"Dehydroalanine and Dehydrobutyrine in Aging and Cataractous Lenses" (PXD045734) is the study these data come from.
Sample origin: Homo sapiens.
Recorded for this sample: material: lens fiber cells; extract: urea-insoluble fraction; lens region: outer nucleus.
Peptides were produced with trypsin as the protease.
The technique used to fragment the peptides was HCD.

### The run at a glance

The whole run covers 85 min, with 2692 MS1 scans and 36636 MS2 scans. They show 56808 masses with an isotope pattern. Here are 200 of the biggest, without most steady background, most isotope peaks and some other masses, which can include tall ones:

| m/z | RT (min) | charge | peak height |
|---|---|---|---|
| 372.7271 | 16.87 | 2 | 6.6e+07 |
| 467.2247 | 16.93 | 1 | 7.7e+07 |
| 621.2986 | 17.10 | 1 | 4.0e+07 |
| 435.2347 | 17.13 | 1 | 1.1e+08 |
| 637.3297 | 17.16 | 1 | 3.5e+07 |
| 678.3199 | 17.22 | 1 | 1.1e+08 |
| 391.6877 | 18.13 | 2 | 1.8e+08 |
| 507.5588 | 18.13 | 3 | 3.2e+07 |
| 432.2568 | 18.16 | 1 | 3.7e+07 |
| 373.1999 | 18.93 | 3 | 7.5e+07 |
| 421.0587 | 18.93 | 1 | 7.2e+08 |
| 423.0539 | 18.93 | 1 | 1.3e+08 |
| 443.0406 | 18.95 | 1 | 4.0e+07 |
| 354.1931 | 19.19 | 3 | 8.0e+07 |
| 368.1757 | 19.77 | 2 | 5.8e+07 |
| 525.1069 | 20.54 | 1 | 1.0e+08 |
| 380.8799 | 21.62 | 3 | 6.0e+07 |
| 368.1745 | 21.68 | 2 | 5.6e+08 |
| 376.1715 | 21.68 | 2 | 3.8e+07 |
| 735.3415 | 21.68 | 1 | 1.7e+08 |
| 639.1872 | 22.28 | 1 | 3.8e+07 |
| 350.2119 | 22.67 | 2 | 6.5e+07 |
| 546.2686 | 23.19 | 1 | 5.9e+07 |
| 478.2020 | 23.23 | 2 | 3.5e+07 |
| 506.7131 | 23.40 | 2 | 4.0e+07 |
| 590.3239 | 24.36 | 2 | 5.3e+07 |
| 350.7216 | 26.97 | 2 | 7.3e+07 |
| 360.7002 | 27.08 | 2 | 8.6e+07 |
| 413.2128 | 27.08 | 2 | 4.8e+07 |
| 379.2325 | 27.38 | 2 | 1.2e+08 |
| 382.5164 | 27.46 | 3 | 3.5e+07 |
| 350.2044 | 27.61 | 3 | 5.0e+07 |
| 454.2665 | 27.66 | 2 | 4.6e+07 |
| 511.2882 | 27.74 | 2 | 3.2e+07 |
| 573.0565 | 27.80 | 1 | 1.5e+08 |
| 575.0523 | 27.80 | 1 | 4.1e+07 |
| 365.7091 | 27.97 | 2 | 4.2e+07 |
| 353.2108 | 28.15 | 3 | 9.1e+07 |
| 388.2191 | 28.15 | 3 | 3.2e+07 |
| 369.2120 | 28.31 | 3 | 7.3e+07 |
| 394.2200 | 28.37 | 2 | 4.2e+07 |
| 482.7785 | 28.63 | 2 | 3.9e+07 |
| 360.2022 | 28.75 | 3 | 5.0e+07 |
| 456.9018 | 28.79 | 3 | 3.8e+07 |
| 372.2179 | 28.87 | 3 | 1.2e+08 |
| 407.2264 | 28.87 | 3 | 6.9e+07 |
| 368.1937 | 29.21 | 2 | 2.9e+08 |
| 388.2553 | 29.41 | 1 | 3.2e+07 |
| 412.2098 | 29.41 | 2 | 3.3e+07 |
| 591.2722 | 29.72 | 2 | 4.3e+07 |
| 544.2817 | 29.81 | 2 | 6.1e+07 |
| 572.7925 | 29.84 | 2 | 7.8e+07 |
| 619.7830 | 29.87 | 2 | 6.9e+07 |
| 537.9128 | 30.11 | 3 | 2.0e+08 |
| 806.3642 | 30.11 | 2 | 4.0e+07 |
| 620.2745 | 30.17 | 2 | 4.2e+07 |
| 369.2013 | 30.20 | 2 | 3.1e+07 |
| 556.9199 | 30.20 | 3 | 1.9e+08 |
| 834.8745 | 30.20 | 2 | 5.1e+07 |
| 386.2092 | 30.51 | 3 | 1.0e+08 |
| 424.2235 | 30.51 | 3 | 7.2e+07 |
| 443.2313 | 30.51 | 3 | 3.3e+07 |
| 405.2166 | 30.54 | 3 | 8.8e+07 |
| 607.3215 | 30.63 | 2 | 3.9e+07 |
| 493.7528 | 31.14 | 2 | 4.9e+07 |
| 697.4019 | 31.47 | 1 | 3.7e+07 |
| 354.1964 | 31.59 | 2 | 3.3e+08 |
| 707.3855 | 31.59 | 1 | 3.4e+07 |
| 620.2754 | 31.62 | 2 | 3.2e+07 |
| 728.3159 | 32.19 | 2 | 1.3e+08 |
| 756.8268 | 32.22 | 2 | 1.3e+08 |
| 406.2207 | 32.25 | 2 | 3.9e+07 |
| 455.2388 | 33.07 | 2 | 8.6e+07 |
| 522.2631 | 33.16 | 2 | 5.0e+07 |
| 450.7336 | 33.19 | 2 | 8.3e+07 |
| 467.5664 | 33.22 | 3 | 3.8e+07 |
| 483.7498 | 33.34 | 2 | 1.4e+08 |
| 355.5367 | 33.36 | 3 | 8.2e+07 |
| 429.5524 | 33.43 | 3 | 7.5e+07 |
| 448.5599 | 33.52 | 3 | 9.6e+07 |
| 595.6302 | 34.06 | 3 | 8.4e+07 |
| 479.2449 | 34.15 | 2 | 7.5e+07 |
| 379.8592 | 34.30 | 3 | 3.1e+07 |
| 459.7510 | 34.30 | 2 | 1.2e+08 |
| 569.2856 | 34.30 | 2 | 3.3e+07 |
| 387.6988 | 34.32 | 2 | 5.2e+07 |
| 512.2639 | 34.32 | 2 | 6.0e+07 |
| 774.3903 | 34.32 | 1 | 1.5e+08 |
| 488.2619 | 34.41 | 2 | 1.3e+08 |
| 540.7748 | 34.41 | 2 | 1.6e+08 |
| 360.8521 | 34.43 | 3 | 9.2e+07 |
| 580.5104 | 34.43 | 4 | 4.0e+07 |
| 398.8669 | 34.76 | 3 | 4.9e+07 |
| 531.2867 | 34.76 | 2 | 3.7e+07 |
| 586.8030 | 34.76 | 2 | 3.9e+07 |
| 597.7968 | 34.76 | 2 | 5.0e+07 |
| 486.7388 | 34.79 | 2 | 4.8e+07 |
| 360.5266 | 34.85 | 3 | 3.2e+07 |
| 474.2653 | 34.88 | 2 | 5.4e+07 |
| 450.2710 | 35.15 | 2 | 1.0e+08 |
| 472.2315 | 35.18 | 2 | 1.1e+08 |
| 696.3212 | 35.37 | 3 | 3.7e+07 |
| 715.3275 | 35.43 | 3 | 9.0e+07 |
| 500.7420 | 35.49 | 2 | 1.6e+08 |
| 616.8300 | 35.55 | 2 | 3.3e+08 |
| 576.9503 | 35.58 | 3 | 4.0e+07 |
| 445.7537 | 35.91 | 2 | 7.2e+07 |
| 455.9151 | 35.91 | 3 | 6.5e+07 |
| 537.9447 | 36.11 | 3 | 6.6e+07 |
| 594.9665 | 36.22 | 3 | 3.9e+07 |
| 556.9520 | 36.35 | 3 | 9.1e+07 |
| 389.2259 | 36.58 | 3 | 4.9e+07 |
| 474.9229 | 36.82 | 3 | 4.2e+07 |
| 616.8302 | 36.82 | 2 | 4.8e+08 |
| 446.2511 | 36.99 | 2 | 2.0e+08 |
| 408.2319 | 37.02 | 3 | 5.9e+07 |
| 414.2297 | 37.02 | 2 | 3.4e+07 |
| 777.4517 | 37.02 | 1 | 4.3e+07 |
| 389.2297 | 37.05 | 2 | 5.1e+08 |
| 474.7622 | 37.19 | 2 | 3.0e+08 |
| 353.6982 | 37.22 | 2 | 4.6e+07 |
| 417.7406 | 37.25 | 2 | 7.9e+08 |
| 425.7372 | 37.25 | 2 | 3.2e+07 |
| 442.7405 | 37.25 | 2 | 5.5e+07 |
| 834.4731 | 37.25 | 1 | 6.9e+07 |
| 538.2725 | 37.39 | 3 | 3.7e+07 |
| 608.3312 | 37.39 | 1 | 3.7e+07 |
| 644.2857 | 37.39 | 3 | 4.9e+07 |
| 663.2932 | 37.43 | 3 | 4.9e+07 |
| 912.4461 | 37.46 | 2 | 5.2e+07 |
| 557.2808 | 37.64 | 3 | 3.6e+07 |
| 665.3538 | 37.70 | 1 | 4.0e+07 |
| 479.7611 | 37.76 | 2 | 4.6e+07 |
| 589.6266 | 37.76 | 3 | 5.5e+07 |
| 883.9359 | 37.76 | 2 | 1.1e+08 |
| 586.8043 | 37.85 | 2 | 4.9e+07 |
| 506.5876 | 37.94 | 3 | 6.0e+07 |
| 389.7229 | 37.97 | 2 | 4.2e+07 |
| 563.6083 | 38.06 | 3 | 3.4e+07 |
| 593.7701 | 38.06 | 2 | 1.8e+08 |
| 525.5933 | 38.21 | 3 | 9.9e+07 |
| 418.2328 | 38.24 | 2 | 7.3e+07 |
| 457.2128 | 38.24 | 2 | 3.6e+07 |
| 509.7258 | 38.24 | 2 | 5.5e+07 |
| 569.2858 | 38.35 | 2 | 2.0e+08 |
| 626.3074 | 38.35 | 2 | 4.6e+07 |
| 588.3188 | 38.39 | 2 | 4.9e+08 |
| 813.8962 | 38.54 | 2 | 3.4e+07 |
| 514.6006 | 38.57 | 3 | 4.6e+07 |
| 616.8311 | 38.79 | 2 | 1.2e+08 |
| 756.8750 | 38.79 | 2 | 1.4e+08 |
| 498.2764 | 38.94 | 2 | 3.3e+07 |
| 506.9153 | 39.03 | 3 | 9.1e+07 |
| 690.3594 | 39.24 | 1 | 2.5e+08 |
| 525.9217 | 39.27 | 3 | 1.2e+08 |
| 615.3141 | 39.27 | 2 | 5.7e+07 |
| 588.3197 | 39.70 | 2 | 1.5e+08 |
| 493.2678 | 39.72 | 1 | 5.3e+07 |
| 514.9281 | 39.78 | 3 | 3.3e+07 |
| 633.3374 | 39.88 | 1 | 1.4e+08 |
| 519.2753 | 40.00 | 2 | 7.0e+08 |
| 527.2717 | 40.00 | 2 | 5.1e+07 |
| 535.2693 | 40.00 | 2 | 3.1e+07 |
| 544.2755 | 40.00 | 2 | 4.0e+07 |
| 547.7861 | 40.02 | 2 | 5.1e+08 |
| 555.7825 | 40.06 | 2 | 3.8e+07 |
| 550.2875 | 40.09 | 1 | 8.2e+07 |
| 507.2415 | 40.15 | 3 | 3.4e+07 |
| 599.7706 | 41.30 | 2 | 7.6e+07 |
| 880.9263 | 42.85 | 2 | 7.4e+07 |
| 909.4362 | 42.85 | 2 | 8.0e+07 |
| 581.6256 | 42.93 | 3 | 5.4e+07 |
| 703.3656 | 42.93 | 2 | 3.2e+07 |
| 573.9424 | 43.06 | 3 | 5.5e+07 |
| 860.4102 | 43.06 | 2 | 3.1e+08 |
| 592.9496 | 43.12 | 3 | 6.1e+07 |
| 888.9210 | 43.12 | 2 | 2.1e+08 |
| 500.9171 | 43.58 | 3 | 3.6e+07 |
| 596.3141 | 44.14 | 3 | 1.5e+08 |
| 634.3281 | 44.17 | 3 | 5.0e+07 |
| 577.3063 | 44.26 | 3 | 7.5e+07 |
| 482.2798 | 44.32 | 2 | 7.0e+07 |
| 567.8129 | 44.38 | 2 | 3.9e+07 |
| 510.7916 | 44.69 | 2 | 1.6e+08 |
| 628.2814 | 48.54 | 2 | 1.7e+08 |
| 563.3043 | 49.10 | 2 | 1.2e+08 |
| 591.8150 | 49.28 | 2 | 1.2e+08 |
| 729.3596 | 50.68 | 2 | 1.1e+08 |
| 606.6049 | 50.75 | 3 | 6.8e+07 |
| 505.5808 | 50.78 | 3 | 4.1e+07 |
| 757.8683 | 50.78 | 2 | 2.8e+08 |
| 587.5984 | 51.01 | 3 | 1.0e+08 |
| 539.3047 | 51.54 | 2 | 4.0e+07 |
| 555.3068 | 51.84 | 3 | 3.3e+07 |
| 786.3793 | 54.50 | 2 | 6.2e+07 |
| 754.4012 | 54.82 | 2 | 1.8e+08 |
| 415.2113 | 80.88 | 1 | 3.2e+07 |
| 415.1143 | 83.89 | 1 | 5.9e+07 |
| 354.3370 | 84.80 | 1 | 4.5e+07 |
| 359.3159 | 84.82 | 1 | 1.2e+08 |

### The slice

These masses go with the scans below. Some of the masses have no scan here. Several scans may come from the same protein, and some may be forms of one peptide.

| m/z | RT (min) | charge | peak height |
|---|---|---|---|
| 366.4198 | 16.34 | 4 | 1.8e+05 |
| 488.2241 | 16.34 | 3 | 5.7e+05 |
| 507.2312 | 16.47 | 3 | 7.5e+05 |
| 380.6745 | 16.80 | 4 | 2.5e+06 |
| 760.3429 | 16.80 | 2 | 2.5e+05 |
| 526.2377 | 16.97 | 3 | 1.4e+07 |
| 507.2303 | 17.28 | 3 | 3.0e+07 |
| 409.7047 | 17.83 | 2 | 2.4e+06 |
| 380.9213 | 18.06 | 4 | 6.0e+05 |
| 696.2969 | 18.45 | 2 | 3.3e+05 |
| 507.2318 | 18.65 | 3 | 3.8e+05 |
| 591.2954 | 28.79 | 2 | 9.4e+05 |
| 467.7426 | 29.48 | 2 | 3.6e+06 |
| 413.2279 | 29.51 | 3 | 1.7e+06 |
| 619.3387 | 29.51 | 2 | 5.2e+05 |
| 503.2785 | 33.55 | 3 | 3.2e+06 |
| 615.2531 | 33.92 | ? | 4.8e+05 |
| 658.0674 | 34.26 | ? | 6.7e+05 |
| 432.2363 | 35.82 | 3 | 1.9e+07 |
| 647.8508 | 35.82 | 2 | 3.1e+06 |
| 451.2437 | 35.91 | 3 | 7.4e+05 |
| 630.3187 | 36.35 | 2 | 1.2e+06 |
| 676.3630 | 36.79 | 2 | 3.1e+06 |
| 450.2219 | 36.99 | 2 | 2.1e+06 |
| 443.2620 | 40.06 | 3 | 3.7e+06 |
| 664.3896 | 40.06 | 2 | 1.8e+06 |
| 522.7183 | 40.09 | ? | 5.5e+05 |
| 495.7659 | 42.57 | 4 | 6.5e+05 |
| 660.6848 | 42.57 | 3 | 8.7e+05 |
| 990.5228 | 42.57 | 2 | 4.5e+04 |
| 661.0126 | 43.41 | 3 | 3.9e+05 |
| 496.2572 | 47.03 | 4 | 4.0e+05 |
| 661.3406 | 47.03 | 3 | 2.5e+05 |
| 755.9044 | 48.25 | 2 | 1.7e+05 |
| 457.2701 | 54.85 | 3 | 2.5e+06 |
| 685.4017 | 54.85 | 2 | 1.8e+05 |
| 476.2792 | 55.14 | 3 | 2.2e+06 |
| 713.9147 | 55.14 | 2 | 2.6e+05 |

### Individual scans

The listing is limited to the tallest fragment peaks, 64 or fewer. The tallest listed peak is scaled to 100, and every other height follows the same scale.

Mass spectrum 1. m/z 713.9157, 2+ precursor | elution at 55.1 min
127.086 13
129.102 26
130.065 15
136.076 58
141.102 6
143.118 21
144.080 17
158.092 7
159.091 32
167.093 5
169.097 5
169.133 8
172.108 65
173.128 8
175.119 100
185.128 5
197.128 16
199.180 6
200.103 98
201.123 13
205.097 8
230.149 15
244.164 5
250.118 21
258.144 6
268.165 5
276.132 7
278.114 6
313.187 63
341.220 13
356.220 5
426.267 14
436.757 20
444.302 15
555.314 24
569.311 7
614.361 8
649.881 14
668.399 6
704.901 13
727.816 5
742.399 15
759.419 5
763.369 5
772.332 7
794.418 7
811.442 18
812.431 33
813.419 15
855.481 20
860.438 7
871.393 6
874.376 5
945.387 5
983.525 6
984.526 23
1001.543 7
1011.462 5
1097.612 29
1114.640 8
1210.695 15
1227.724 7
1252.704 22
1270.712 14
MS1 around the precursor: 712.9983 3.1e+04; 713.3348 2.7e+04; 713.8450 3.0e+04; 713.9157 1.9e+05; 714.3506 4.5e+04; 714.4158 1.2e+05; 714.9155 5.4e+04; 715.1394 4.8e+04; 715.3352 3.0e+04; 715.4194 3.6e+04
Peak labels: y1 175.119, b2 200.103, a2 172.108, b3 313.187, imm(W) 159.091, y8-NH3 1097.612, b5 555.314, y7-NH3 984.526, b10 1252.704, y6(2+) 436.757, y6-NH3 855.481, y9-NH3 1210.695, y3 444.302, y5-NH3 742.399, y10(2+) 649.881, b4 426.267, parent-H2O(2+) 704.901, y8 1114.640, y9(2+) 614.361, y7 1001.543, y1-NH3 158.092, y9 1227.724, b6 668.399, b8 983.525, int(AL) 185.128, y5 759.419, int(LLE) 356.220
First choice: (cam)-AALLELWELRR 0.90

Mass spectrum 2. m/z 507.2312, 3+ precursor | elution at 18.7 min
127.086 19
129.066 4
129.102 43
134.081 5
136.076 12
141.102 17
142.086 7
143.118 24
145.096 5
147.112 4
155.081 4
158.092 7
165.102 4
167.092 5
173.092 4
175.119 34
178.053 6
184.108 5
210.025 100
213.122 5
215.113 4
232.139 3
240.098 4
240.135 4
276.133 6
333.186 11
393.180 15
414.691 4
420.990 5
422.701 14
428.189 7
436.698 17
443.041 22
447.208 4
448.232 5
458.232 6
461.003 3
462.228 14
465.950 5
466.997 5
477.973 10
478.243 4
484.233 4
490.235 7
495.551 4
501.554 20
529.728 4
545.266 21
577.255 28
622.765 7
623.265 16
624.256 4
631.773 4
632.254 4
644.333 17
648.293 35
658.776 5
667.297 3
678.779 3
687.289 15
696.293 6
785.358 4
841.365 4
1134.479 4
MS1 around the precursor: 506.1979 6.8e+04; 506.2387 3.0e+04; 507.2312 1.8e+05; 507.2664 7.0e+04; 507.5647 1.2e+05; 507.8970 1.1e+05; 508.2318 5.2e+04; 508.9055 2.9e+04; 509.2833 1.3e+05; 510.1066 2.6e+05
Peak labels: y6 648.293, y1 175.119, y5 577.255, parent-NH3(3+) 501.554, b6(2+) 436.698, y10-NH3(2+) 623.265, y11-H2O(2+) 687.289, y7(2+) 393.180, y4 462.228, imm(Y) 136.076, y3 333.186, y10-H2O(2+) 622.765, b6-NH3(2+) 428.189, y1-NH3 158.092, y11(2+) 696.293, y7 785.358, y10(2+) 631.773, b2-H2O 240.135, y9 1134.479, b8(2+) 529.728
First choice: KEQYE(cam)HADEASR 0.70; else something unlisted 0.30

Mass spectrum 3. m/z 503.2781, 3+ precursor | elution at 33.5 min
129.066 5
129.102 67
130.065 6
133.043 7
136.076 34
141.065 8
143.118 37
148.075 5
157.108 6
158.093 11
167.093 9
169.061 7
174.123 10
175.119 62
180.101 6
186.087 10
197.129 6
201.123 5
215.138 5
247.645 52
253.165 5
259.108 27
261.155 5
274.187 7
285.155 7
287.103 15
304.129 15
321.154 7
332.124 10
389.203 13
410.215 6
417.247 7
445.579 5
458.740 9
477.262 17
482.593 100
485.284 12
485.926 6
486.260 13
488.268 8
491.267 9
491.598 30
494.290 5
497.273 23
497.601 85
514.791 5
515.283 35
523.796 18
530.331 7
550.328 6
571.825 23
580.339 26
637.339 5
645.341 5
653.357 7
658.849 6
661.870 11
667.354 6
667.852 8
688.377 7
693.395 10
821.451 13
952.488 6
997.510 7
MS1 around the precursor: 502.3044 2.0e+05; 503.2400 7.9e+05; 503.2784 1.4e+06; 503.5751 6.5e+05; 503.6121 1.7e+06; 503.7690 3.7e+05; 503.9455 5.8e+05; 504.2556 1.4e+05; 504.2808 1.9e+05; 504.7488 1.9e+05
Peak labels: parent-NH3(3+) 497.601, y1 175.119, y3(2+) 247.645, y8-NH3(2+) 515.283, imm(Y) 136.076, y9(2+) 580.339, parent-H2O(3+) 497.273, y9-NH3(2+) 571.825, y8(2+) 523.796, y3-NH3 477.262, y6(2+) 389.203, y10(2+) 661.870, a1 158.093, b2-NH3 332.124, b1 186.087, y7-NH3(2+) 458.740, b10(2+) iso1 667.852, b8-NH3 997.510, y10-NH3(2+) 653.357, a2 321.154, b10(2+) 667.354, y1-H2O 157.108, y8-H2O(2+) 514.791
First choice: (cam)-QYLLRPGEYRR 0.60; else something unlisted 0.40

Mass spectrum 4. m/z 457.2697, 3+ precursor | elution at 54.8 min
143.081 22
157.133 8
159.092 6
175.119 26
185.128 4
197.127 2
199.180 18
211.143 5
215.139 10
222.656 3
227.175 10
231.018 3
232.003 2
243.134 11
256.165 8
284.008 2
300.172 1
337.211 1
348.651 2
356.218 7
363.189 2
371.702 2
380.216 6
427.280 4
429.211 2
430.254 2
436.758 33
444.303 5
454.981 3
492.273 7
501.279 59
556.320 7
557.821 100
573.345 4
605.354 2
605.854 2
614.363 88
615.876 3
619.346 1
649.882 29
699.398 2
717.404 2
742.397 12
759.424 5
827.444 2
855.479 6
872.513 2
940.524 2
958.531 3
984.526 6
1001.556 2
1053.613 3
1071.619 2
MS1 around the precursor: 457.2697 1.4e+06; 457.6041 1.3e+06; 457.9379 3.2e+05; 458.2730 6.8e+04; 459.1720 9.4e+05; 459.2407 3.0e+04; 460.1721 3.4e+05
Relative to scan 1, this peptide measures about 57.03 Da lighter. Shared peaks include scan 1's y1, y3, y5, y6(2+), y7, y9(2+) and y10(2+). Shifted by that mass: scan 1's b3 to 256.165.
Peak labels: y8(2+) 557.821, y9(2+) 614.363, y7(2+) 501.279, y6(2+) 436.758, y10(2+) 649.882, y1 175.119, b2 143.081, int(LL-CO) 199.180, y5-NH3 742.397, int(LE) 243.134, int(LE-CO) 215.139, int(LL) 227.175, b3 256.165, int(AL-CO) 157.133, y7-H2O(2+) 492.273, int(LLE) 356.218, y4-NH3 556.320, y6-NH3 855.479, imm(W) 159.092, y5(2+) 380.216, y7-NH3 984.526, y3 444.303, y5 759.424, int(AL) 185.128, y3-NH3 427.280, y4 573.345, y3(2+) 222.656, y9-NH3(2+) 605.854, y6 872.513, y5-NH3(2+) 371.702, int(ELW) 429.211, y9-H2O(2+) 605.354, y7 1001.556, int(LW) 300.172
First choice: AALLELWELRR 0.99

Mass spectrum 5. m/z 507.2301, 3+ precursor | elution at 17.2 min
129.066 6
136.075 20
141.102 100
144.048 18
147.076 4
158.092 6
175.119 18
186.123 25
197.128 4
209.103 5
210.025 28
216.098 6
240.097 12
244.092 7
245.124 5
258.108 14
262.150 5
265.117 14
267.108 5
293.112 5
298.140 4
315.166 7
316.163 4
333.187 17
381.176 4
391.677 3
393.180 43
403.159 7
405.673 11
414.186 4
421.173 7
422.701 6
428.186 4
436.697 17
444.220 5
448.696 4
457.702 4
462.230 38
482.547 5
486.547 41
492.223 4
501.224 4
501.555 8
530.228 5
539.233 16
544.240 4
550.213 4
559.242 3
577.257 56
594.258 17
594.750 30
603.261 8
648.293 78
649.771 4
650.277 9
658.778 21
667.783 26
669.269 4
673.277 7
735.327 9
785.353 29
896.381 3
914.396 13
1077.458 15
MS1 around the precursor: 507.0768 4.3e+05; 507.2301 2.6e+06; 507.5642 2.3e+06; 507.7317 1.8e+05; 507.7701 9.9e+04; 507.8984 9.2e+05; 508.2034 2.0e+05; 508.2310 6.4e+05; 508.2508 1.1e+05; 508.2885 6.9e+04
Peak labels: y6 648.293, y5 577.257, y7(2+) 393.180, y4 462.230, y10-NH3(2+) 594.750, y7 785.353, y11(2+) 667.783, b1 186.123, y11-H2O(2+) 658.778, imm(Y) 136.075, y1 175.119, y3 333.187, b6(2+) 436.697, y9(2+) 539.233, y9 1077.458, int(EQ) 258.108, int(YE-CO) 265.117, y8 914.396, int(EQ-H2O) 240.097, b5 735.327, parent-NH3(3+) 501.555, y10(2+) 603.261, int(EQY-H2O) 403.159, b2 315.166, int(EQY) 421.173, y1-NH3 158.092, y9-H2O(2+) 530.228, y2-NH3 245.124, int(YE) 293.112, y2 262.150, int(EH) 267.108, int(HA) 209.103, y4-H2O 444.220, y8-H2O(2+) 448.696, y3-NH3 316.163, b6-NH3(2+) 428.186, b2-NH3 298.140, y8(2+) 457.702, parent-H2O(3+) 501.224, int(EQYE) 550.213, y8-H2O 896.381, y5-H2O 559.242
First choice: (cam)-KEQYEHADEASR 0.80; else K(cam)EQYEHADEASR 0.10
The site of the modification is ambiguous.

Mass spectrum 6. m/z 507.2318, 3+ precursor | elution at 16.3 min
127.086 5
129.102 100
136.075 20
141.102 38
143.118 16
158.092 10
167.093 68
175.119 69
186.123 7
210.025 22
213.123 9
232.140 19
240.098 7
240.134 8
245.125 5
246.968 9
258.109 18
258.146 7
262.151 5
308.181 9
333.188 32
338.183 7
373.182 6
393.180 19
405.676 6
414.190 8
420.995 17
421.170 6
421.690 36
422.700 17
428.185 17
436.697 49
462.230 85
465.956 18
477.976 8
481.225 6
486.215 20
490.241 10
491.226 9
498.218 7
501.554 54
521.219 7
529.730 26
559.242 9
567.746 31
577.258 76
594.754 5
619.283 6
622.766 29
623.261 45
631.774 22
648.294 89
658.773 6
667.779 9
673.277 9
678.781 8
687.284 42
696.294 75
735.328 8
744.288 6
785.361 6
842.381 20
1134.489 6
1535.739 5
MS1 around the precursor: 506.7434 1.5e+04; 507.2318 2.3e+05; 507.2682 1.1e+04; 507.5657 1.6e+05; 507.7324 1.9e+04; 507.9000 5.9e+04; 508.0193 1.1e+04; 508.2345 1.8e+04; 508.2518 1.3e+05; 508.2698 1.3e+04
Peak labels: y6 648.294, y4 462.230, y5 577.258, y11(2+) 696.294, y1 175.119, parent-NH3(3+) 501.554, b6(2+) 436.697, y10-NH3(2+) 623.261, y11-H2O(2+) 687.284, y7(2+) 421.690, y3 333.188, y9(2+) 567.746, y10-H2O(2+) 622.766, b8(2+) 529.730, y10(2+) 631.774, imm(Y) 136.075, y8(2+) 486.215, y7 842.381, int(EQ) 258.109, b6-NH3(2+) 428.185, y1-NH3 158.092, y5-H2O 559.242, b2-H2O 240.134, int(EQ-H2O) 240.098, b2 258.146, b8-NH3(2+) 521.219, int(EQY) 421.170, y9 1134.489, y2-NH3 245.125, y2 262.151
First choice: KEQYEH(cam)ADEASR 0.40; else KEQYE(cam)HADEASR 0.35; else something unlisted 0.25
The site of the modification is ambiguous.

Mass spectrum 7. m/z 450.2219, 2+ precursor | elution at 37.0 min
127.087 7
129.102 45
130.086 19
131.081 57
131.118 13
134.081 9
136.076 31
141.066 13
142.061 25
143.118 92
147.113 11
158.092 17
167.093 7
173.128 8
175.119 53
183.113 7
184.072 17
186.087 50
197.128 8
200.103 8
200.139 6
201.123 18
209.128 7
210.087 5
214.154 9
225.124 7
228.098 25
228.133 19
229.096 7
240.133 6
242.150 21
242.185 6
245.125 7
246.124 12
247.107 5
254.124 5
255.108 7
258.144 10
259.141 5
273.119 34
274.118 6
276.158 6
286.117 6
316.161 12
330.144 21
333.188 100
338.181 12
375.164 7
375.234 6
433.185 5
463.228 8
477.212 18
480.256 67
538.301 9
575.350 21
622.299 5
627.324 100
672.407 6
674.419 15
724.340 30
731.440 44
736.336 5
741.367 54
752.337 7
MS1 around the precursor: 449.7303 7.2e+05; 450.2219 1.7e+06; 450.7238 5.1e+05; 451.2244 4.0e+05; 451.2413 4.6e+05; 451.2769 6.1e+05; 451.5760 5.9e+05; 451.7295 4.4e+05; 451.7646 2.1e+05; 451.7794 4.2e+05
Peak labels: y5 627.324, y3 333.188, y4 480.256, a1 131.081, y6 741.367, y1 175.119, b2 273.119, y6-NH3 724.340, y1-NH3 158.092, y3-NH3 316.161, y4-NH3 463.228, b2-H2O 255.108, a2 245.125, y2-NH3 259.141
First choice: (cam)-TNFFGTR 0.90

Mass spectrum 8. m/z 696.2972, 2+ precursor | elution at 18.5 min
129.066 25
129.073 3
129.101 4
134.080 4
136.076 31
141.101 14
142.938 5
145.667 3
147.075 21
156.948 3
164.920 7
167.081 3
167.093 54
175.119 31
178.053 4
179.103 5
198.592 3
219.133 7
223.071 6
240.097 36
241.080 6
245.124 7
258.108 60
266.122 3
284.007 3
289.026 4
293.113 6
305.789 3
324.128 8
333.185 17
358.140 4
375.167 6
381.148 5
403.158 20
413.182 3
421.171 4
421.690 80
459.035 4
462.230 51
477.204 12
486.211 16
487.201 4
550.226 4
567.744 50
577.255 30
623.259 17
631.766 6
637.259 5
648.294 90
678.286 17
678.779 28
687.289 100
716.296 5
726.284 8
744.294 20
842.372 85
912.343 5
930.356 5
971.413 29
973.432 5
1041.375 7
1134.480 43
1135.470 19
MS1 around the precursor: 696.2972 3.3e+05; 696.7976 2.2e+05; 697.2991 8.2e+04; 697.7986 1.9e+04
Peak labels: parent-H2O(2+) 687.289, y6 648.294, y7 842.372, y7(2+) 421.690, b2 258.108, y4 462.230, y9(2+) 567.744, y9 1134.480, b2-H2O 240.097, imm(Y) 136.076, y1 175.119, y5 577.255, y8 971.413, b5 744.294, b3-H2O 403.158, y3 333.185, y10-NH3(2+) 623.259, y8(2+) 486.211, y8-H2O(2+) 477.204, b5-H2O 726.284, int(EH(cam)) 324.128, y2-NH3 245.124, y10(2+) 631.766, int(YE) 293.113, b2-NH3 241.080, int(H(cam)AD) 381.148, b7 930.356, a5 716.296, b7-H2O 912.343, b3 421.171, y7-NH3(2+) 413.182, int(H(cam)A) 266.122
First choice: EQYEH(cam)ADEASR 0.75; else something unlisted 0.25

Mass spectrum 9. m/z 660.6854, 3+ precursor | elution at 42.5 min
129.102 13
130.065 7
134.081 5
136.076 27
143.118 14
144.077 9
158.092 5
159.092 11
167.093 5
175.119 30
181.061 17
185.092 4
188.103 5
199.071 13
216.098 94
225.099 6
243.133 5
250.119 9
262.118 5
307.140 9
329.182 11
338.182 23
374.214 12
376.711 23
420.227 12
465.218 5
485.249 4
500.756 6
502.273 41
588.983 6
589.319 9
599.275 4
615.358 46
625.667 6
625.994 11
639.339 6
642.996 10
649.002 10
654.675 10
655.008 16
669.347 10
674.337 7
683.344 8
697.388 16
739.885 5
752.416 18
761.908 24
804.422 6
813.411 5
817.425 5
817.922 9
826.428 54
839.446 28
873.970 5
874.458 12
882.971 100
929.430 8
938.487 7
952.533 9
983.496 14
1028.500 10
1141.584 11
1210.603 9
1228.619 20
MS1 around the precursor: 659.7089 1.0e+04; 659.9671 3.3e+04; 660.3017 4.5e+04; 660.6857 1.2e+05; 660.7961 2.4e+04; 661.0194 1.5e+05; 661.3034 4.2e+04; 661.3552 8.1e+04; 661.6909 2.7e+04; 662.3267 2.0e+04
Peak labels: y15(2+) 882.971, b2 216.098, y14(2+) 826.428, y5 615.358, y4 502.273, y1 175.119, y7 839.446, y13(2+) 761.908, int(LSH) 338.182, y6(2+) 376.711, b11 1228.619, y6 752.416, parent-NH3(3+) 655.008, y12(2+) 697.388, b2-NH3 199.071, y7(2+) 420.227, y15-NH3(2+) 874.458, y3 374.214, b10 1141.584, b3 329.182, b9 1028.500, parent-H2O(3+) 654.675, y14-NH3(2+) 817.922, b11-H2O 1210.603, y8 952.533, y15(3+) iso1 589.319, b8 929.430, b12(2+) 683.344, b12-H2O(2+) 674.337, y16-NH3(2+) 938.487, int(SH) 225.099, y15(3+) 588.983, y14-H2O(2+) 817.425, a2 188.103, y15-H2O(2+) 873.970, b8(2+) 465.218, b13(2+) 739.885, int(LE) 243.133, y1-NH3 158.092, y4-NH3 485.249
First choice: SQLEEGREVLSHLQAQR 0.99

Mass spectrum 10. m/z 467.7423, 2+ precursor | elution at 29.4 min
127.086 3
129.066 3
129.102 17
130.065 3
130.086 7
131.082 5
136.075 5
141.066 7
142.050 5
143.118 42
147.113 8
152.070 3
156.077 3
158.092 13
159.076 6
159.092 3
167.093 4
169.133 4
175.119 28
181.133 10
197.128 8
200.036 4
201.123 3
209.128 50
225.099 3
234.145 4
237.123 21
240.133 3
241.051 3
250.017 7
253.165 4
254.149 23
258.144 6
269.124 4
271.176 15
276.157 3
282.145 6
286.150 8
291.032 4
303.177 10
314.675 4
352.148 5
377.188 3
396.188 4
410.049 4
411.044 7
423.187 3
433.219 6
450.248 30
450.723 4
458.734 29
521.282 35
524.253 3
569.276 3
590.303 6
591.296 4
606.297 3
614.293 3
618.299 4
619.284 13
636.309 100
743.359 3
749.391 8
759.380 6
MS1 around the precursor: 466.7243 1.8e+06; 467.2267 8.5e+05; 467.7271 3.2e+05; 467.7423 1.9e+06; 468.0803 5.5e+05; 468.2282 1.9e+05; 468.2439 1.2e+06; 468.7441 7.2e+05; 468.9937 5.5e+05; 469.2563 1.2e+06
Peak labels: y5 636.309, y4 521.282, y3 450.248, parent-H2O(2+) 458.734, y1 175.119, a2 271.176, a1 158.092, y5-NH3 619.284, y2 303.177, y2-NH3 286.150, y6 749.391, y3-NH3 433.219, b2-NH3 282.145, b3-H2O 396.188, y5-H2O 618.299, b5-H2O 614.293
First choice: (cam)-QLDAFQR 0.85; else something unlisted 0.15

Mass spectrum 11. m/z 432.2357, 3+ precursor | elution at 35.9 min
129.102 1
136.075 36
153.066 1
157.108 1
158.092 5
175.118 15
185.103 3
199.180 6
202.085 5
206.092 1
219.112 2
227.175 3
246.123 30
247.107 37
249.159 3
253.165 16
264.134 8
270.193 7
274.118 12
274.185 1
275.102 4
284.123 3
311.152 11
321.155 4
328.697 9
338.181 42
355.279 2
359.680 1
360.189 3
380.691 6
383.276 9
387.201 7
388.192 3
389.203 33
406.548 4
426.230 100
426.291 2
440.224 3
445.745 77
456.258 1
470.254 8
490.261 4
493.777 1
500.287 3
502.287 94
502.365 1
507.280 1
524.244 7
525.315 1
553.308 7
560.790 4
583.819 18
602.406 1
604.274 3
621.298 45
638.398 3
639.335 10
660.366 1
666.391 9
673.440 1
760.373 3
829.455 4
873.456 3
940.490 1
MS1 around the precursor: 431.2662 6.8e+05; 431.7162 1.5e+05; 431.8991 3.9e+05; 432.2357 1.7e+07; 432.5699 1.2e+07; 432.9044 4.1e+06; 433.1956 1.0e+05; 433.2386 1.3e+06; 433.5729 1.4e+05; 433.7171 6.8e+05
Peak labels: parent-H2O(3+) 426.230, y8(2+) 502.287, y7(2+) 445.745, y5 621.298, y2 338.181, imm(Y) 136.075, y6(2+) 389.203, y9(2+) 583.819, y1 175.118, b2-H2O 274.118, y5(2+) 311.152, b5-H2O(2+) 328.697, int(LLR) 383.276, a2 264.134, b8-H2O(2+) 470.254, b3-H2O 387.201, y4 524.244, int(LR) 270.193, int(LL-CO) 199.180, y6-NH3(2+) 380.691, y1-NH3 158.092, b9(2+) 560.790, y2-NH3 321.155, b2-NH3 275.102, y6-NH3 760.373, y5-NH3 604.274, y7-NH3 873.456, int(LL) 227.175, int(RPGE) 440.224, int(PGE) 284.123, b4-H2O 500.287, b8-NH3 940.490, y1-H2O 157.108, y8-NH3(2+) 493.777
First choice: QYLLRPGEYR 0.99

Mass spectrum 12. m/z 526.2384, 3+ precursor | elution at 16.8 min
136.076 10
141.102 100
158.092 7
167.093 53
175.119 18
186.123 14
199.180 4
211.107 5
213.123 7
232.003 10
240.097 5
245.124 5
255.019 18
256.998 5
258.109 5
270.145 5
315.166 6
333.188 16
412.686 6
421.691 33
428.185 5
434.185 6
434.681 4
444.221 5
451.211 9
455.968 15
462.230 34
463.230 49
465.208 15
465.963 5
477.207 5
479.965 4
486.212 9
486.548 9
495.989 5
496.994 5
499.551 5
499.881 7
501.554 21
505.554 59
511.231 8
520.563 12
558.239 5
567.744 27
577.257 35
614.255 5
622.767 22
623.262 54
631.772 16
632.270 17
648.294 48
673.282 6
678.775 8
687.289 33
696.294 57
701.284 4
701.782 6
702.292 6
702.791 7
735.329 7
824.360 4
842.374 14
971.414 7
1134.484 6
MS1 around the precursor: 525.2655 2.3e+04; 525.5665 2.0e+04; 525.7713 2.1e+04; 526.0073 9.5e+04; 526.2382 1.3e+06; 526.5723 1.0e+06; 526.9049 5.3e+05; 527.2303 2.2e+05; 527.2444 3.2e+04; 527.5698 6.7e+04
Peak labels: y6 648.294, y5 577.257, y4 462.230, y1 175.119, y3 333.188, b6(2+) 465.208, parent-NH3(3+) 520.563, imm(Y) 136.076, y1-NH3 158.092, b8(2+) 558.239, y2-NH3 245.124, y4-H2O 444.221
First choice: K(glut)EQYEHADEASR 0.40; else something unlisted 0.60

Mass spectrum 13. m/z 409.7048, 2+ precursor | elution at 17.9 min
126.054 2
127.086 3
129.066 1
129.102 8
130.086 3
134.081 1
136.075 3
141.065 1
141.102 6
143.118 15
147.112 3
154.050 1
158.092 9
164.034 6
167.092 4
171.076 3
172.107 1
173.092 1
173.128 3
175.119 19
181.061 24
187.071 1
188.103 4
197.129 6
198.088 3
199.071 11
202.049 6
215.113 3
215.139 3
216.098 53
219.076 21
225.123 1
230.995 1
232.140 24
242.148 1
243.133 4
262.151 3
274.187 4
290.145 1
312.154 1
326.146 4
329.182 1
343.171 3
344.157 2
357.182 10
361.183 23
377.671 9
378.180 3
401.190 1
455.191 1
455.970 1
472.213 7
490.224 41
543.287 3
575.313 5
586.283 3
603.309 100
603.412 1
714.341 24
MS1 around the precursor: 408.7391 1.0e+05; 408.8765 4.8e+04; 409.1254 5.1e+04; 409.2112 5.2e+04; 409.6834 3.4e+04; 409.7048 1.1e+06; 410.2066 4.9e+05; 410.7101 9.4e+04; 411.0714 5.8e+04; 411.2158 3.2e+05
Against scan 9, this peptide measures about 1161.64 Da lighter. Recurring here: scan 9's b2, b3 and y1.
Peak labels: y5 603.309, b2 216.098, y4 490.224, y6-NH3 714.341, y2 232.140, y3 361.183, y1 175.119, b2-NH3 199.071, y6-H2O(2+) 357.182, y1-NH3 158.092, y4-H2O 472.213, a2 188.103, int(LE) 243.133, b2-H2O 198.088, y5-NH3 586.283, y2-NH3 215.113, int(LE-CO) 215.139, y3-H2O 343.171, y3-NH3 344.157, b3 329.182, parent-NH3(2+) 401.190, int(LE-H2O) 225.123, int(EG) 187.071, int(QL) 242.148, b3-NH3 312.154
First choice: SQLEEGR 0.99

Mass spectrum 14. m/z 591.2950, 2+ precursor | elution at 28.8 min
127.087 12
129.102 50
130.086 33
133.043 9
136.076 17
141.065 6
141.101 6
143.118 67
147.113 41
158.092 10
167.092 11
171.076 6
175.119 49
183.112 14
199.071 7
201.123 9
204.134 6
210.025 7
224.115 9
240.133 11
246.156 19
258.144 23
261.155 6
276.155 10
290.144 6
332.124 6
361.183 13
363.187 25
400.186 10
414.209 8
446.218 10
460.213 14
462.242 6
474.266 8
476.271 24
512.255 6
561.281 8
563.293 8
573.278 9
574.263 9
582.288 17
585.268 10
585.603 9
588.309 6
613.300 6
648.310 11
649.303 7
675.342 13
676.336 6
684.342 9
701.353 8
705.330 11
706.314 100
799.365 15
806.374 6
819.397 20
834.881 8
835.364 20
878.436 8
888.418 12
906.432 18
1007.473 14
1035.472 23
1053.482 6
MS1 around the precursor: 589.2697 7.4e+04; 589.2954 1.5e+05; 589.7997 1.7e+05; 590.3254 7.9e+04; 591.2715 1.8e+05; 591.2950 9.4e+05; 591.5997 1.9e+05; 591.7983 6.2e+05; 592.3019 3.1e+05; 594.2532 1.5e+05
Peak labels: b5 706.314, y1-H2O 129.102, y1 147.113, y1-NH3 130.086, y3 363.187, y4 476.271, b8 1035.472, y2-H2O 258.144, b6 819.397, b7 906.432, parent-H2O(2+) 582.288, a8 1007.473, b7-H2O 888.418, y2 276.155, b4-NH3 574.263, b4-H2O 573.278, a7 878.436, b3 462.242
First choice: (cam)-RTFEDISEK 0.60; else RTFED(cam)ISEK 0.10; else RTFE(cam)DISEK 0.05; else something unlisted 0.25
The site of the modification is ambiguous.

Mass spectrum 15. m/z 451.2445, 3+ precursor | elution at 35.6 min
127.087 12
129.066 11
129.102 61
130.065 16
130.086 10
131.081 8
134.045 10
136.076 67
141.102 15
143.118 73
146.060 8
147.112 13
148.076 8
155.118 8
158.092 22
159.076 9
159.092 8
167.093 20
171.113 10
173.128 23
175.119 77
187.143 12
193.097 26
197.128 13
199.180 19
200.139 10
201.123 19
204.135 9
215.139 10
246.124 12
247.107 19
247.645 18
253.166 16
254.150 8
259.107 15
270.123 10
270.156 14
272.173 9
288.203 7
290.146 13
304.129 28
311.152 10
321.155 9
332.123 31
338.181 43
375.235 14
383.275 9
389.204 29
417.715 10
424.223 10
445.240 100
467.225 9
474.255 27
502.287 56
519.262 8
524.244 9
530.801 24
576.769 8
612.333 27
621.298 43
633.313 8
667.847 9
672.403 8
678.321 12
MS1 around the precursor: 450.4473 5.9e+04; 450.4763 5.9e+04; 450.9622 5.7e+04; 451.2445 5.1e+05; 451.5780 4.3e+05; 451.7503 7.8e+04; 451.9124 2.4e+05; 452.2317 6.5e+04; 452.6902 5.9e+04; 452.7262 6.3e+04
Peak labels: none made
First choice: no reliable match

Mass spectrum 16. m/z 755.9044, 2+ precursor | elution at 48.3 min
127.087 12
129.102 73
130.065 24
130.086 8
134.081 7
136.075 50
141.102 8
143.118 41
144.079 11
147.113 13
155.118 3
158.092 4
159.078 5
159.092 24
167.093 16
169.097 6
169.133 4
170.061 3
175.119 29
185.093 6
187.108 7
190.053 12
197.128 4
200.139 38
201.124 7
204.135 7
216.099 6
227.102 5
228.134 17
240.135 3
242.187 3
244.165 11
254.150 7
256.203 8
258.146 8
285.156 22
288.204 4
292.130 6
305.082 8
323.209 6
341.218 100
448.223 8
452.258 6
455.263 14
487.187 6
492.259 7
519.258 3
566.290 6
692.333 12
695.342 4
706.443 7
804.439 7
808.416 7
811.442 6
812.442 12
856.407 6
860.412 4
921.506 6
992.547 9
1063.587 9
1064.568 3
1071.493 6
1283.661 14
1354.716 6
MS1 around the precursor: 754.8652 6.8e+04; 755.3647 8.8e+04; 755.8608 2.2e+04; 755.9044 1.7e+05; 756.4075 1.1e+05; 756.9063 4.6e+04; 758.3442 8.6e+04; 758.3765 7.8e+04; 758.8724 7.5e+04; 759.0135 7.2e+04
Peak labels: a1 129.102, imm(Y) 136.075, a2 200.139, b3 285.156, b2 228.134, y11 1283.661, y1 147.113, y9 1063.587, y8 992.547, y2-NH3 258.146, b4 448.223, y1-NH3 130.086, y6 808.416, y7 921.506, y7-H2O(2+) 452.258, y12 1354.716, y4 566.290, int(AGY) 292.130, y5 695.342, b5 519.258
First choice: (cam)-VAGYAALLEQYQK 0.85; else something unlisted 0.15

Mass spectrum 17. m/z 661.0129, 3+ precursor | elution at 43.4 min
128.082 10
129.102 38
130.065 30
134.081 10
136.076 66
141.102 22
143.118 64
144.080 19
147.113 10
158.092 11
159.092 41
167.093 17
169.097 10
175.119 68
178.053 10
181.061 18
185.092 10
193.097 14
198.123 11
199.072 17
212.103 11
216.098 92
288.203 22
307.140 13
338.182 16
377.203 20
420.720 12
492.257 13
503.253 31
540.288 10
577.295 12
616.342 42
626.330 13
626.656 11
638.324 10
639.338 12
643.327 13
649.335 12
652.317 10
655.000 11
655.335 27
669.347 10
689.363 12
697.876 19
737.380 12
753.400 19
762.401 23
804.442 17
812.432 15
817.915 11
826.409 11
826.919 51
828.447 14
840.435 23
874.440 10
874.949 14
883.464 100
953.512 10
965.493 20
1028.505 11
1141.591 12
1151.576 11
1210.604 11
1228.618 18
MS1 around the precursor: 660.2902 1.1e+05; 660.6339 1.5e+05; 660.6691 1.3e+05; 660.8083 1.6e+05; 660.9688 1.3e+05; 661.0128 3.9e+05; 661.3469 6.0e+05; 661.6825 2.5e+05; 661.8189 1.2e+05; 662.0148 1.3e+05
Against scan 9, this peptide measures about 0.98 Da heavier. Shared peaks include that scan's b2, b9, b10, b11 and y1. Moved by the same mass, divided by the ion's charge: that scan's y4 to 503.253, y5 to 616.342, y6 to 753.400, y6(2+) to 377.203, y7 to 840.435.
Peak labels: y15(2+) 883.464, b2 216.098, y1 175.119, y14(2+) 826.919, y5 616.342, y4 503.253, parent-NH3(3+) 655.335, y7 840.435, y13(2+) 762.401, y6(2+) 377.203, y6 753.400, y12(2+) 697.876, b11 1228.618, b2-NH3 199.072, int(LSH) 338.182, y15-NH3(2+) 874.949, y7(2+) 420.720, y12-NH3(2+) 689.363, b10 1141.591, y14-H2O(2+) 817.915, y1-NH3 158.092, b9 1028.505, b11-H2O 1210.604, parent-H2O(3+) 655.000, y8 953.512
First choice: SQLEEGREVLSHLQAQ(deam)R 0.65; else SQLEEGREVLSHLQ(deam)AQR 0.30
The site of the modification is ambiguous.

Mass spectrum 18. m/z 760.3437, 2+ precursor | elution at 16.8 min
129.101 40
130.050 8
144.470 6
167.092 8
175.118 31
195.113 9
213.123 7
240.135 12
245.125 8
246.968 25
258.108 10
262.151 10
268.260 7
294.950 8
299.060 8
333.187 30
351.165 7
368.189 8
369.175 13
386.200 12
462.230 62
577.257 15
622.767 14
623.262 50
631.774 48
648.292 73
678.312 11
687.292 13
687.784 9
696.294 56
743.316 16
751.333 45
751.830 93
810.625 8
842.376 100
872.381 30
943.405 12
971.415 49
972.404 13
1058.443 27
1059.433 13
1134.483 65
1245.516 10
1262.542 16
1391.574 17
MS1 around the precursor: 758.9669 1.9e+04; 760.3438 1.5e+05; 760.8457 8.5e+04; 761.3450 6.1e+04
Peak labels: y7 842.376, parent-NH3(2+) 751.830, y6 648.292, y9 1134.483, y4 462.230, y11(2+) 696.294, y10-NH3(2+) 623.262, y8 971.415, y10(2+) 631.774, parent-H2O(2+) 751.333, y1 175.118, b6 872.381, y3 333.187, b8 1058.443, y11 1391.574, y10 1262.542, y5 577.257, y10-H2O(2+) 622.767, b3-NH3 369.175, y11-H2O(2+) 687.292, b2-H2O 240.135, b3 386.200, b5 678.312, int(EQ) 258.108, y10-NH3 1245.516, y2 262.151, y11-NH3(2+) 687.784, b3-H2O 368.189, y2-NH3 245.125
First choice: KEQYEH(cam)ADEASR 0.90

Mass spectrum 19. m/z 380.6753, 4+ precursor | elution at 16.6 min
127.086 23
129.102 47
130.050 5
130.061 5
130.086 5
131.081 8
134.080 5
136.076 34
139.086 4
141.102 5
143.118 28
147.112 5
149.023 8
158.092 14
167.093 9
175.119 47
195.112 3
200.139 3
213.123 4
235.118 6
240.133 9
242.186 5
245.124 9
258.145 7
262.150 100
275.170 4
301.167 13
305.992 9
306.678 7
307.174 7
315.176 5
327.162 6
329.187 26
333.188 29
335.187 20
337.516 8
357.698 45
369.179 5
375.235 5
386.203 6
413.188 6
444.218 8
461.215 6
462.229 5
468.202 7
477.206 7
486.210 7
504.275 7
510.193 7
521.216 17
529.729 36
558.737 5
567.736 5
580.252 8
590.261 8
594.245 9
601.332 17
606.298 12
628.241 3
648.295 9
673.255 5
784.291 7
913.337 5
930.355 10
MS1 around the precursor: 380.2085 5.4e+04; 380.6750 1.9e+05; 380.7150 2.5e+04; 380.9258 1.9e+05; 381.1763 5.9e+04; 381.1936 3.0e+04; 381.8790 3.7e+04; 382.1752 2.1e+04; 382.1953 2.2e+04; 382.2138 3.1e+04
Same neutral mass as scan 18, in a different charge state and at about the same time. Recurring here: scan 18's b3, y1, y2, y3, y4 and y6.
Peak labels: y2 262.150, y1 175.119, b8(2+) 529.729, imm(Y) 136.076, y3 333.188, b8-NH3(2+) 521.216, y1-NH3 158.092, y2-NH3 245.124, b2-H2O 240.133, b9(2+) 594.245, y6 648.295, y4-H2O 444.218, y8-H2O(2+) 477.206, b2 258.145, y8(2+) 486.210, int(EH(cam)AD) 510.193, b3 386.203, b3-NH3 369.179, y3-H2O 315.176, y4 462.229, y9-H2O(2+) 558.737
First choice: KEQYEH(cam)ADEASR 0.55; else KEQYE(cam)HADEASR 0.20; else something unlisted 0.25
The site of the modification is ambiguous.

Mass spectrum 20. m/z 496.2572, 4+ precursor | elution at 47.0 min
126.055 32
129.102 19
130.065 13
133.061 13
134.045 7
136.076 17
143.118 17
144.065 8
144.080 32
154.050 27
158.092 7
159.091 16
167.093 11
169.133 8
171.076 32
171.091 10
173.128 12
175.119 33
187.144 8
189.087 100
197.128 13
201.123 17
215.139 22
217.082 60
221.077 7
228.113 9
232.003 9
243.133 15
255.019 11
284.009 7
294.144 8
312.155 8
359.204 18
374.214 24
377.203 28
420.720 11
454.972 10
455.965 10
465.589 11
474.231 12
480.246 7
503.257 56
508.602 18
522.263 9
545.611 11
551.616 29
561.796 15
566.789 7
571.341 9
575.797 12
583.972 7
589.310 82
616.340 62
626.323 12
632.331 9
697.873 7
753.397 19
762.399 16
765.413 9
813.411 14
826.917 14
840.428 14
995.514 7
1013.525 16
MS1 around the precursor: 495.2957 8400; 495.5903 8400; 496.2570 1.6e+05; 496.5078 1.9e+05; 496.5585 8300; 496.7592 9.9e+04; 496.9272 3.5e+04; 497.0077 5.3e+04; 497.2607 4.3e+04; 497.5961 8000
Peak labels: a2 189.087, y15(3+) 589.310, y5 616.340, b2 217.082, y4 503.257, y1 175.119, y14(3+) 551.616, y6(2+) 377.203, y3 374.214, int(Q(deam)L-CO) 215.139, y6 753.397, y13(3+) 508.602, int(LS) 201.123, y13(2+) 762.399, int(Q(deam)L) 243.133, y7 840.428, y14(2+) 826.917, int(LS-CO) 173.128, y7(2+) 420.720, y12(3+) 465.589, y16(3+) 632.331, b3-H2O 312.155, y12(2+) 697.873, y1-NH3 158.092
First choice: SQ(deam)LEEGREVLSHLQ(deam)AQR 0.95

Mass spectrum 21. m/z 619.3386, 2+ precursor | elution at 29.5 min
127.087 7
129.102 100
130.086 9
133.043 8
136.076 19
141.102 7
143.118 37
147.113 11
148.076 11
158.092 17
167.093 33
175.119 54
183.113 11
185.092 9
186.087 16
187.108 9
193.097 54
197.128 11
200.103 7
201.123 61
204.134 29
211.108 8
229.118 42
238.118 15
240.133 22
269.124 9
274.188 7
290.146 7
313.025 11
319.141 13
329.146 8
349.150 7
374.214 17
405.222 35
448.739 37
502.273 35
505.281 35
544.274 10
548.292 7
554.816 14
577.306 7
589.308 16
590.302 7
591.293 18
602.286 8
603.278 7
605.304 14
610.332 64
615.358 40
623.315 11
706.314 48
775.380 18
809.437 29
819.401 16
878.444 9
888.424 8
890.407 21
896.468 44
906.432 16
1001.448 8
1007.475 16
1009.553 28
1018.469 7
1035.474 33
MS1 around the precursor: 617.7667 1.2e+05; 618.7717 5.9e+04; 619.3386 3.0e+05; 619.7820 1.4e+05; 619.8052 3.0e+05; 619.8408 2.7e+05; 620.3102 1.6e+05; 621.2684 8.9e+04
Relative to scan 9, this peptide measures about 742.37 Da lighter. Recurring here: scan 9's y1, y3, y4 and y5.
Peak labels: parent-H2O(2+) 610.332, a2 201.123, y1 175.119, y7 896.468, b2 229.118, y5 615.358, y7(2+) 448.739, y4 502.273, y6(2+) 405.222, y8(2+) 505.281, y6 809.437, y8 1009.553, y1-NH3 158.092, y3 374.214, b5-H2O 605.304, y9(2+) 554.816, b5 623.315, b2-H2O 211.108, int(QA) 200.103
First choice: EVLSH(cam)LQAQR 0.90

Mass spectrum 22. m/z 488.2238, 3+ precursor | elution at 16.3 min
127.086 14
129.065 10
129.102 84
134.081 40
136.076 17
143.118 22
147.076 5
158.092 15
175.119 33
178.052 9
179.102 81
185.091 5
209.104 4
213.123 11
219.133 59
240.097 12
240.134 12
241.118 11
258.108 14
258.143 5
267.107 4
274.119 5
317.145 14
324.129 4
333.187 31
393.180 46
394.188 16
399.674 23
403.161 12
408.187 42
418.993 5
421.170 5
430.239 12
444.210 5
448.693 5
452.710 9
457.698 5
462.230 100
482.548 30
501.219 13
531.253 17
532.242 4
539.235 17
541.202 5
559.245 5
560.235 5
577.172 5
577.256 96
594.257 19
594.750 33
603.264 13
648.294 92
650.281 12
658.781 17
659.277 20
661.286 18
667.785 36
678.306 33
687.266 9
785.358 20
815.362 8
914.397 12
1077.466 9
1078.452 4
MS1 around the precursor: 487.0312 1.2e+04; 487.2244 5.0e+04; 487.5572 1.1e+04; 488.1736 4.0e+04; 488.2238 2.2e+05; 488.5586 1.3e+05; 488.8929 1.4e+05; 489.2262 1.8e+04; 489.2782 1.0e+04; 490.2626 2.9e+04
Relative to scan 18, the neutral mass is about 57.02 Da lighter. Shared peaks include scan 18's b5, y1, y3, y4, y5 and y6. Moved by the same mass, divided by the ion's charge: scan 18's b6 to 815.362, y7 to 785.358, y8 to 914.397, y9 to 1077.466, y10(2+) to 603.264.
Peak labels: y4 462.230, y5 577.256, y6 648.294, y7(2+) 393.180, b6(2+) 408.187, y11(2+) 667.785, y10-NH3(2+) 594.750, b5 678.306, y1 175.119, y3 333.187, parent-NH3(3+) 482.548, b6-NH3(2+) 399.674, y7 785.358, y11-NH3(2+) 659.277, y10-H2O(2+) 594.257, b5-NH3 661.286, imm(Y) 136.076, y9(2+) 539.235, b4-H2O 531.253, y11-H2O(2+) 658.781, y1-NH3 158.092, int(EQ) 258.108, b8(2+) 501.219, y10(2+) 603.264, b2-H2O 240.134, int(EQ-H2O) 240.097, int(EQY-H2O) 403.161, y8 914.397, b2-NH3 241.118, y9 1077.466, b6 815.362, b3-NH3(2+) 185.091, y5-NH3 560.235, int(EQY) 421.170, b2 258.143, y8-H2O(2+) 448.693, y8(2+) 457.698, y5-H2O 559.245, int(HA) 209.104, b4-NH3 532.242, int(HAD) 324.129, int(EH) 267.107
First choice: KEQYEHADEASR 0.99

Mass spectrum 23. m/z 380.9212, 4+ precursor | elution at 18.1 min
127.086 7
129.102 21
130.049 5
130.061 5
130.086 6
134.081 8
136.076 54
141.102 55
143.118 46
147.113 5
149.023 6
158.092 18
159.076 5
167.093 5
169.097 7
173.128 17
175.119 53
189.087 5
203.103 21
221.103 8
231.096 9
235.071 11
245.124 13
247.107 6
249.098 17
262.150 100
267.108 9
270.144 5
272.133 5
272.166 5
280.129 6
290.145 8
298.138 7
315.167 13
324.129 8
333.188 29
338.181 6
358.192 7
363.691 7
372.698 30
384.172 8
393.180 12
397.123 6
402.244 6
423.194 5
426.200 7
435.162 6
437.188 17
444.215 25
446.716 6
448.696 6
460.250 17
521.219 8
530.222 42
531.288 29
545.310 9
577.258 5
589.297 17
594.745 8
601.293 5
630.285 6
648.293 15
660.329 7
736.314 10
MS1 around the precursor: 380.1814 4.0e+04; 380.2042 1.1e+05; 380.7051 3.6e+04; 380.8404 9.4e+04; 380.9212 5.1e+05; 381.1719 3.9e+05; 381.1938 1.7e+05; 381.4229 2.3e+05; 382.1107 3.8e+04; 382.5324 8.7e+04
Against scan 18, this peptide measures about 0.98 Da heavier. The peaks in common include that scan's y1, y2, y3, y5 and y6.
Peak labels: y2 262.150, imm(Y) 136.076, y1 175.119, b8(2+) 530.222, y3 333.188, y1-NH3 158.092, b6(2+) 437.188, int(EH-H2O) 249.098, y6 648.293, y2-NH3 245.124, y7(2+) 393.180, b5 736.314, int(EH) 267.108, b9(2+) 594.745, y7-H2O(2+) 384.172, int(HAD) 324.129, b8-H2O(2+) 521.219, b3-H2O 426.200, b2-H2O 298.138, y8-H2O(2+) 448.696, y5-H2O(2+) 280.129, y6-H2O 630.285, y5 577.258, int(AS) 159.076
First choice: K(cm)EQYEHADEASR 0.55; else something unlisted 0.45

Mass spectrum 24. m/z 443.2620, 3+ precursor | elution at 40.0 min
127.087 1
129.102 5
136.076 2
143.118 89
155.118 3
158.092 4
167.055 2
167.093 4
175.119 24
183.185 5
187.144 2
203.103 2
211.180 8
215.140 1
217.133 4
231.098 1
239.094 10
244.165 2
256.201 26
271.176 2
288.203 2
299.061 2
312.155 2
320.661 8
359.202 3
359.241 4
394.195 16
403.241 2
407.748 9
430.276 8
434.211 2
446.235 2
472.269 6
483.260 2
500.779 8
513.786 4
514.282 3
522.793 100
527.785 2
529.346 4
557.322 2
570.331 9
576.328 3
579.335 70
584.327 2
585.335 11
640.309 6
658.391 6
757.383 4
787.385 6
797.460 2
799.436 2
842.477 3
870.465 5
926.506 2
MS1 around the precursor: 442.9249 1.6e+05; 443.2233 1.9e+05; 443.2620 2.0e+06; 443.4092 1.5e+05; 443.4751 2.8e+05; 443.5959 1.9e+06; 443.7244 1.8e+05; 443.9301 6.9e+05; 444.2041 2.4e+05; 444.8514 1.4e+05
Peak labels: y9(2+) 522.793, a1 143.118, y10(2+) 579.335, a2 256.201, y1 175.119, y10-H2O(2+) 570.331, y7(2+) 407.748, y4 430.276, y8(2+) 472.269, y6 658.391, y1-NH3 158.092, y5 529.346, y9-H2O(2+) 513.786, y3 359.241, b4 514.282, y7-NH3 797.460, y2-NH3 271.176, int(TE-CO) 203.103, y2 288.203, int(LT-CO) 187.144, b6 799.436, y8-NH3 926.506, int(LT) 215.140, int(TE) 231.098
First choice: (cam)-LLTEREVAALR 0.90

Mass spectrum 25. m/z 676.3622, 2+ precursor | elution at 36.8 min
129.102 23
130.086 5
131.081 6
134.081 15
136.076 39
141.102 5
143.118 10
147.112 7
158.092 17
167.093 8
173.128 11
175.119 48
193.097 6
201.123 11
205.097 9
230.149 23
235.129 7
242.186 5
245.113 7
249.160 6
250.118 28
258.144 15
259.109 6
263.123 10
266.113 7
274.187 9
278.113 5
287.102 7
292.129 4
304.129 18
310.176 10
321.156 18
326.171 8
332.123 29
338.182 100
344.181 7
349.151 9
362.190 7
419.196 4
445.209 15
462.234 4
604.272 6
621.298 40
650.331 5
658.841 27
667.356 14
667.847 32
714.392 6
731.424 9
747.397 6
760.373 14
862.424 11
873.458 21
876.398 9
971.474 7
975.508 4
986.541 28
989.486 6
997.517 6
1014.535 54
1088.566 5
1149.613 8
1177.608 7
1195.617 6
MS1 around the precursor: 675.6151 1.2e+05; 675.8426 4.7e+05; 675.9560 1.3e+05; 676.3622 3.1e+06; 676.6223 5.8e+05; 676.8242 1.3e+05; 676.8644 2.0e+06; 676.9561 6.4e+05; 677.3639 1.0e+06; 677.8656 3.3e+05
Compared with scan 11, this peptide measures about 57.02 Da heavier. The peaks in common include scan 11's y1, y2 and y5.
Peak labels: y2 338.182, b8 1014.535, y1 175.119, y5 621.298, imm(Y) 136.076, parent-NH3(2+) 667.847, b2-NH3 332.123, y8-NH3 986.541, y7-NH3 873.458, a2 321.156, a1 158.092, b3-NH3 445.209, y6-NH3 760.373, parent-H2O(2+) 667.356, b2 349.151, b5 731.424, y9-NH3 1149.613, b9 1177.608, b5-NH3 714.392, y5-NH3 604.272, b8-NH3 997.517, b3 462.234
First choice: (cam)-QYLLRPGEYR 0.65; else something unlisted 0.35

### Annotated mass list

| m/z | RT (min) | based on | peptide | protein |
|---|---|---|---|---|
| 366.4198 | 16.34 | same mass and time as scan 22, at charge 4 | KEQYEHADEASR | BFSP1 |
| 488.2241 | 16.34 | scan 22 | KEQYEHADEASR | BFSP1 |
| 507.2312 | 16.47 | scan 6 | KEQYEH(cam)ADEASR (only a guess) | BFSP1, if the peptide is right |
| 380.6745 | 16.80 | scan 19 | KEQYEH(cam)ADEASR (uncertain) | BFSP1, if the peptide is right |
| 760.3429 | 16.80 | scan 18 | KEQYEH(cam)ADEASR | BFSP1 |
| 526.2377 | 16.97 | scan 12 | K(glut)EQYEHADEASR (only a guess) | BFSP1, if the peptide is right |
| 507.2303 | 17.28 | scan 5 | (cam)-KEQYEHADEASR (site uncertain) | BFSP1 |
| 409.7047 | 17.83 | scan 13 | SQLEEGR | BFSP1 |
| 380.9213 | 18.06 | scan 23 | K(cm)EQYEHADEASR (uncertain) | BFSP1, if the peptide is right |
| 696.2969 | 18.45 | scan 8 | EQYEH(cam)ADEASR (uncertain) | BFSP1, if the peptide is right |
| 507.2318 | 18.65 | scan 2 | KEQYE(cam)HADEASR (uncertain) | BFSP1, if the peptide is right |
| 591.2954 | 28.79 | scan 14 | (cam)-RTFEDISEK (uncertain) | GSS, if the peptide is right |
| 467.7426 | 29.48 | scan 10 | (cam)-QLDAFQR | BFSP1 |
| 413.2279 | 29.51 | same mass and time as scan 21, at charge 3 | EVLSH(cam)LQAQR | BFSP1 |
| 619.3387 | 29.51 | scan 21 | EVLSH(cam)LQAQR | BFSP1 |
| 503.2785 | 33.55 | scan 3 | (cam)-QYLLRPGEYRR (uncertain) | CRYGB, if the peptide is right |
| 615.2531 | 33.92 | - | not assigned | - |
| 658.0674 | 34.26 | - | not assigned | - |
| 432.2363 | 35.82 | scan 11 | QYLLRPGEYR | CRYGB |
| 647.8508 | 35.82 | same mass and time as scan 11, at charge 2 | QYLLRPGEYR | CRYGB |
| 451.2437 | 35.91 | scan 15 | not assigned | - |
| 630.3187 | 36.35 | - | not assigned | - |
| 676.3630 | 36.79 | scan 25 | (cam)-QYLLRPGEYR (uncertain) | CRYGB, if the peptide is right |
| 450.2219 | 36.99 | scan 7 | (cam)-TNFFGTR | CBR1 |
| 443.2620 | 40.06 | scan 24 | (cam)-LLTEREVAALR | BFSP1 |
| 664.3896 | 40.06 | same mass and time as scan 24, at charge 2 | (cam)-LLTEREVAALR | BFSP1 |
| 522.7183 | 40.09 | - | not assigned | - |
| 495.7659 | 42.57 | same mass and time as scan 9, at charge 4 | SQLEEGREVLSHLQAQR | BFSP1 |
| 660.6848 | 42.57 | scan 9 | SQLEEGREVLSHLQAQR | BFSP1 |
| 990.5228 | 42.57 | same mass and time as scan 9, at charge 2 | SQLEEGREVLSHLQAQR | BFSP1 |
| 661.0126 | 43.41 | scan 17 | SQLEEGREVLSHLQAQ(deam)R (site uncertain) | BFSP1 |
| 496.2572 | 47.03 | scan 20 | SQ(deam)LEEGREVLSHLQ(deam)AQR | BFSP1 |
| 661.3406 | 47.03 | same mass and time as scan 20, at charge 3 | SQ(deam)LEEGREVLSHLQ(deam)AQR | BFSP1 |
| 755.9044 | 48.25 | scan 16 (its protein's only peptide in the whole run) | (cam)-VAGYAALLEQYQK | NAPA (rests on one peptide) |
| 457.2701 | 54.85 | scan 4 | AALLELWELRR | SPTAN1 |
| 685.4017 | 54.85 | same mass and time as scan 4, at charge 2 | AALLELWELRR | SPTAN1 |
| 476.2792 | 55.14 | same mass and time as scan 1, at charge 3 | (cam)-AALLELWELRR | SPTAN1 |
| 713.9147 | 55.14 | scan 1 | (cam)-AALLELWELRR | SPTAN1 |

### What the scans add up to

- Scans 5, 9, 10, 13, 17, 18, 20, 21, 22 and 24: 6 peptides of Filensin (BFSP1, Q12934). These scans cover residues 12-23, 71-77 and 212-239 of its 665 residues. Scans 2, 6, 8, 12, 19 and 23 may belong here too.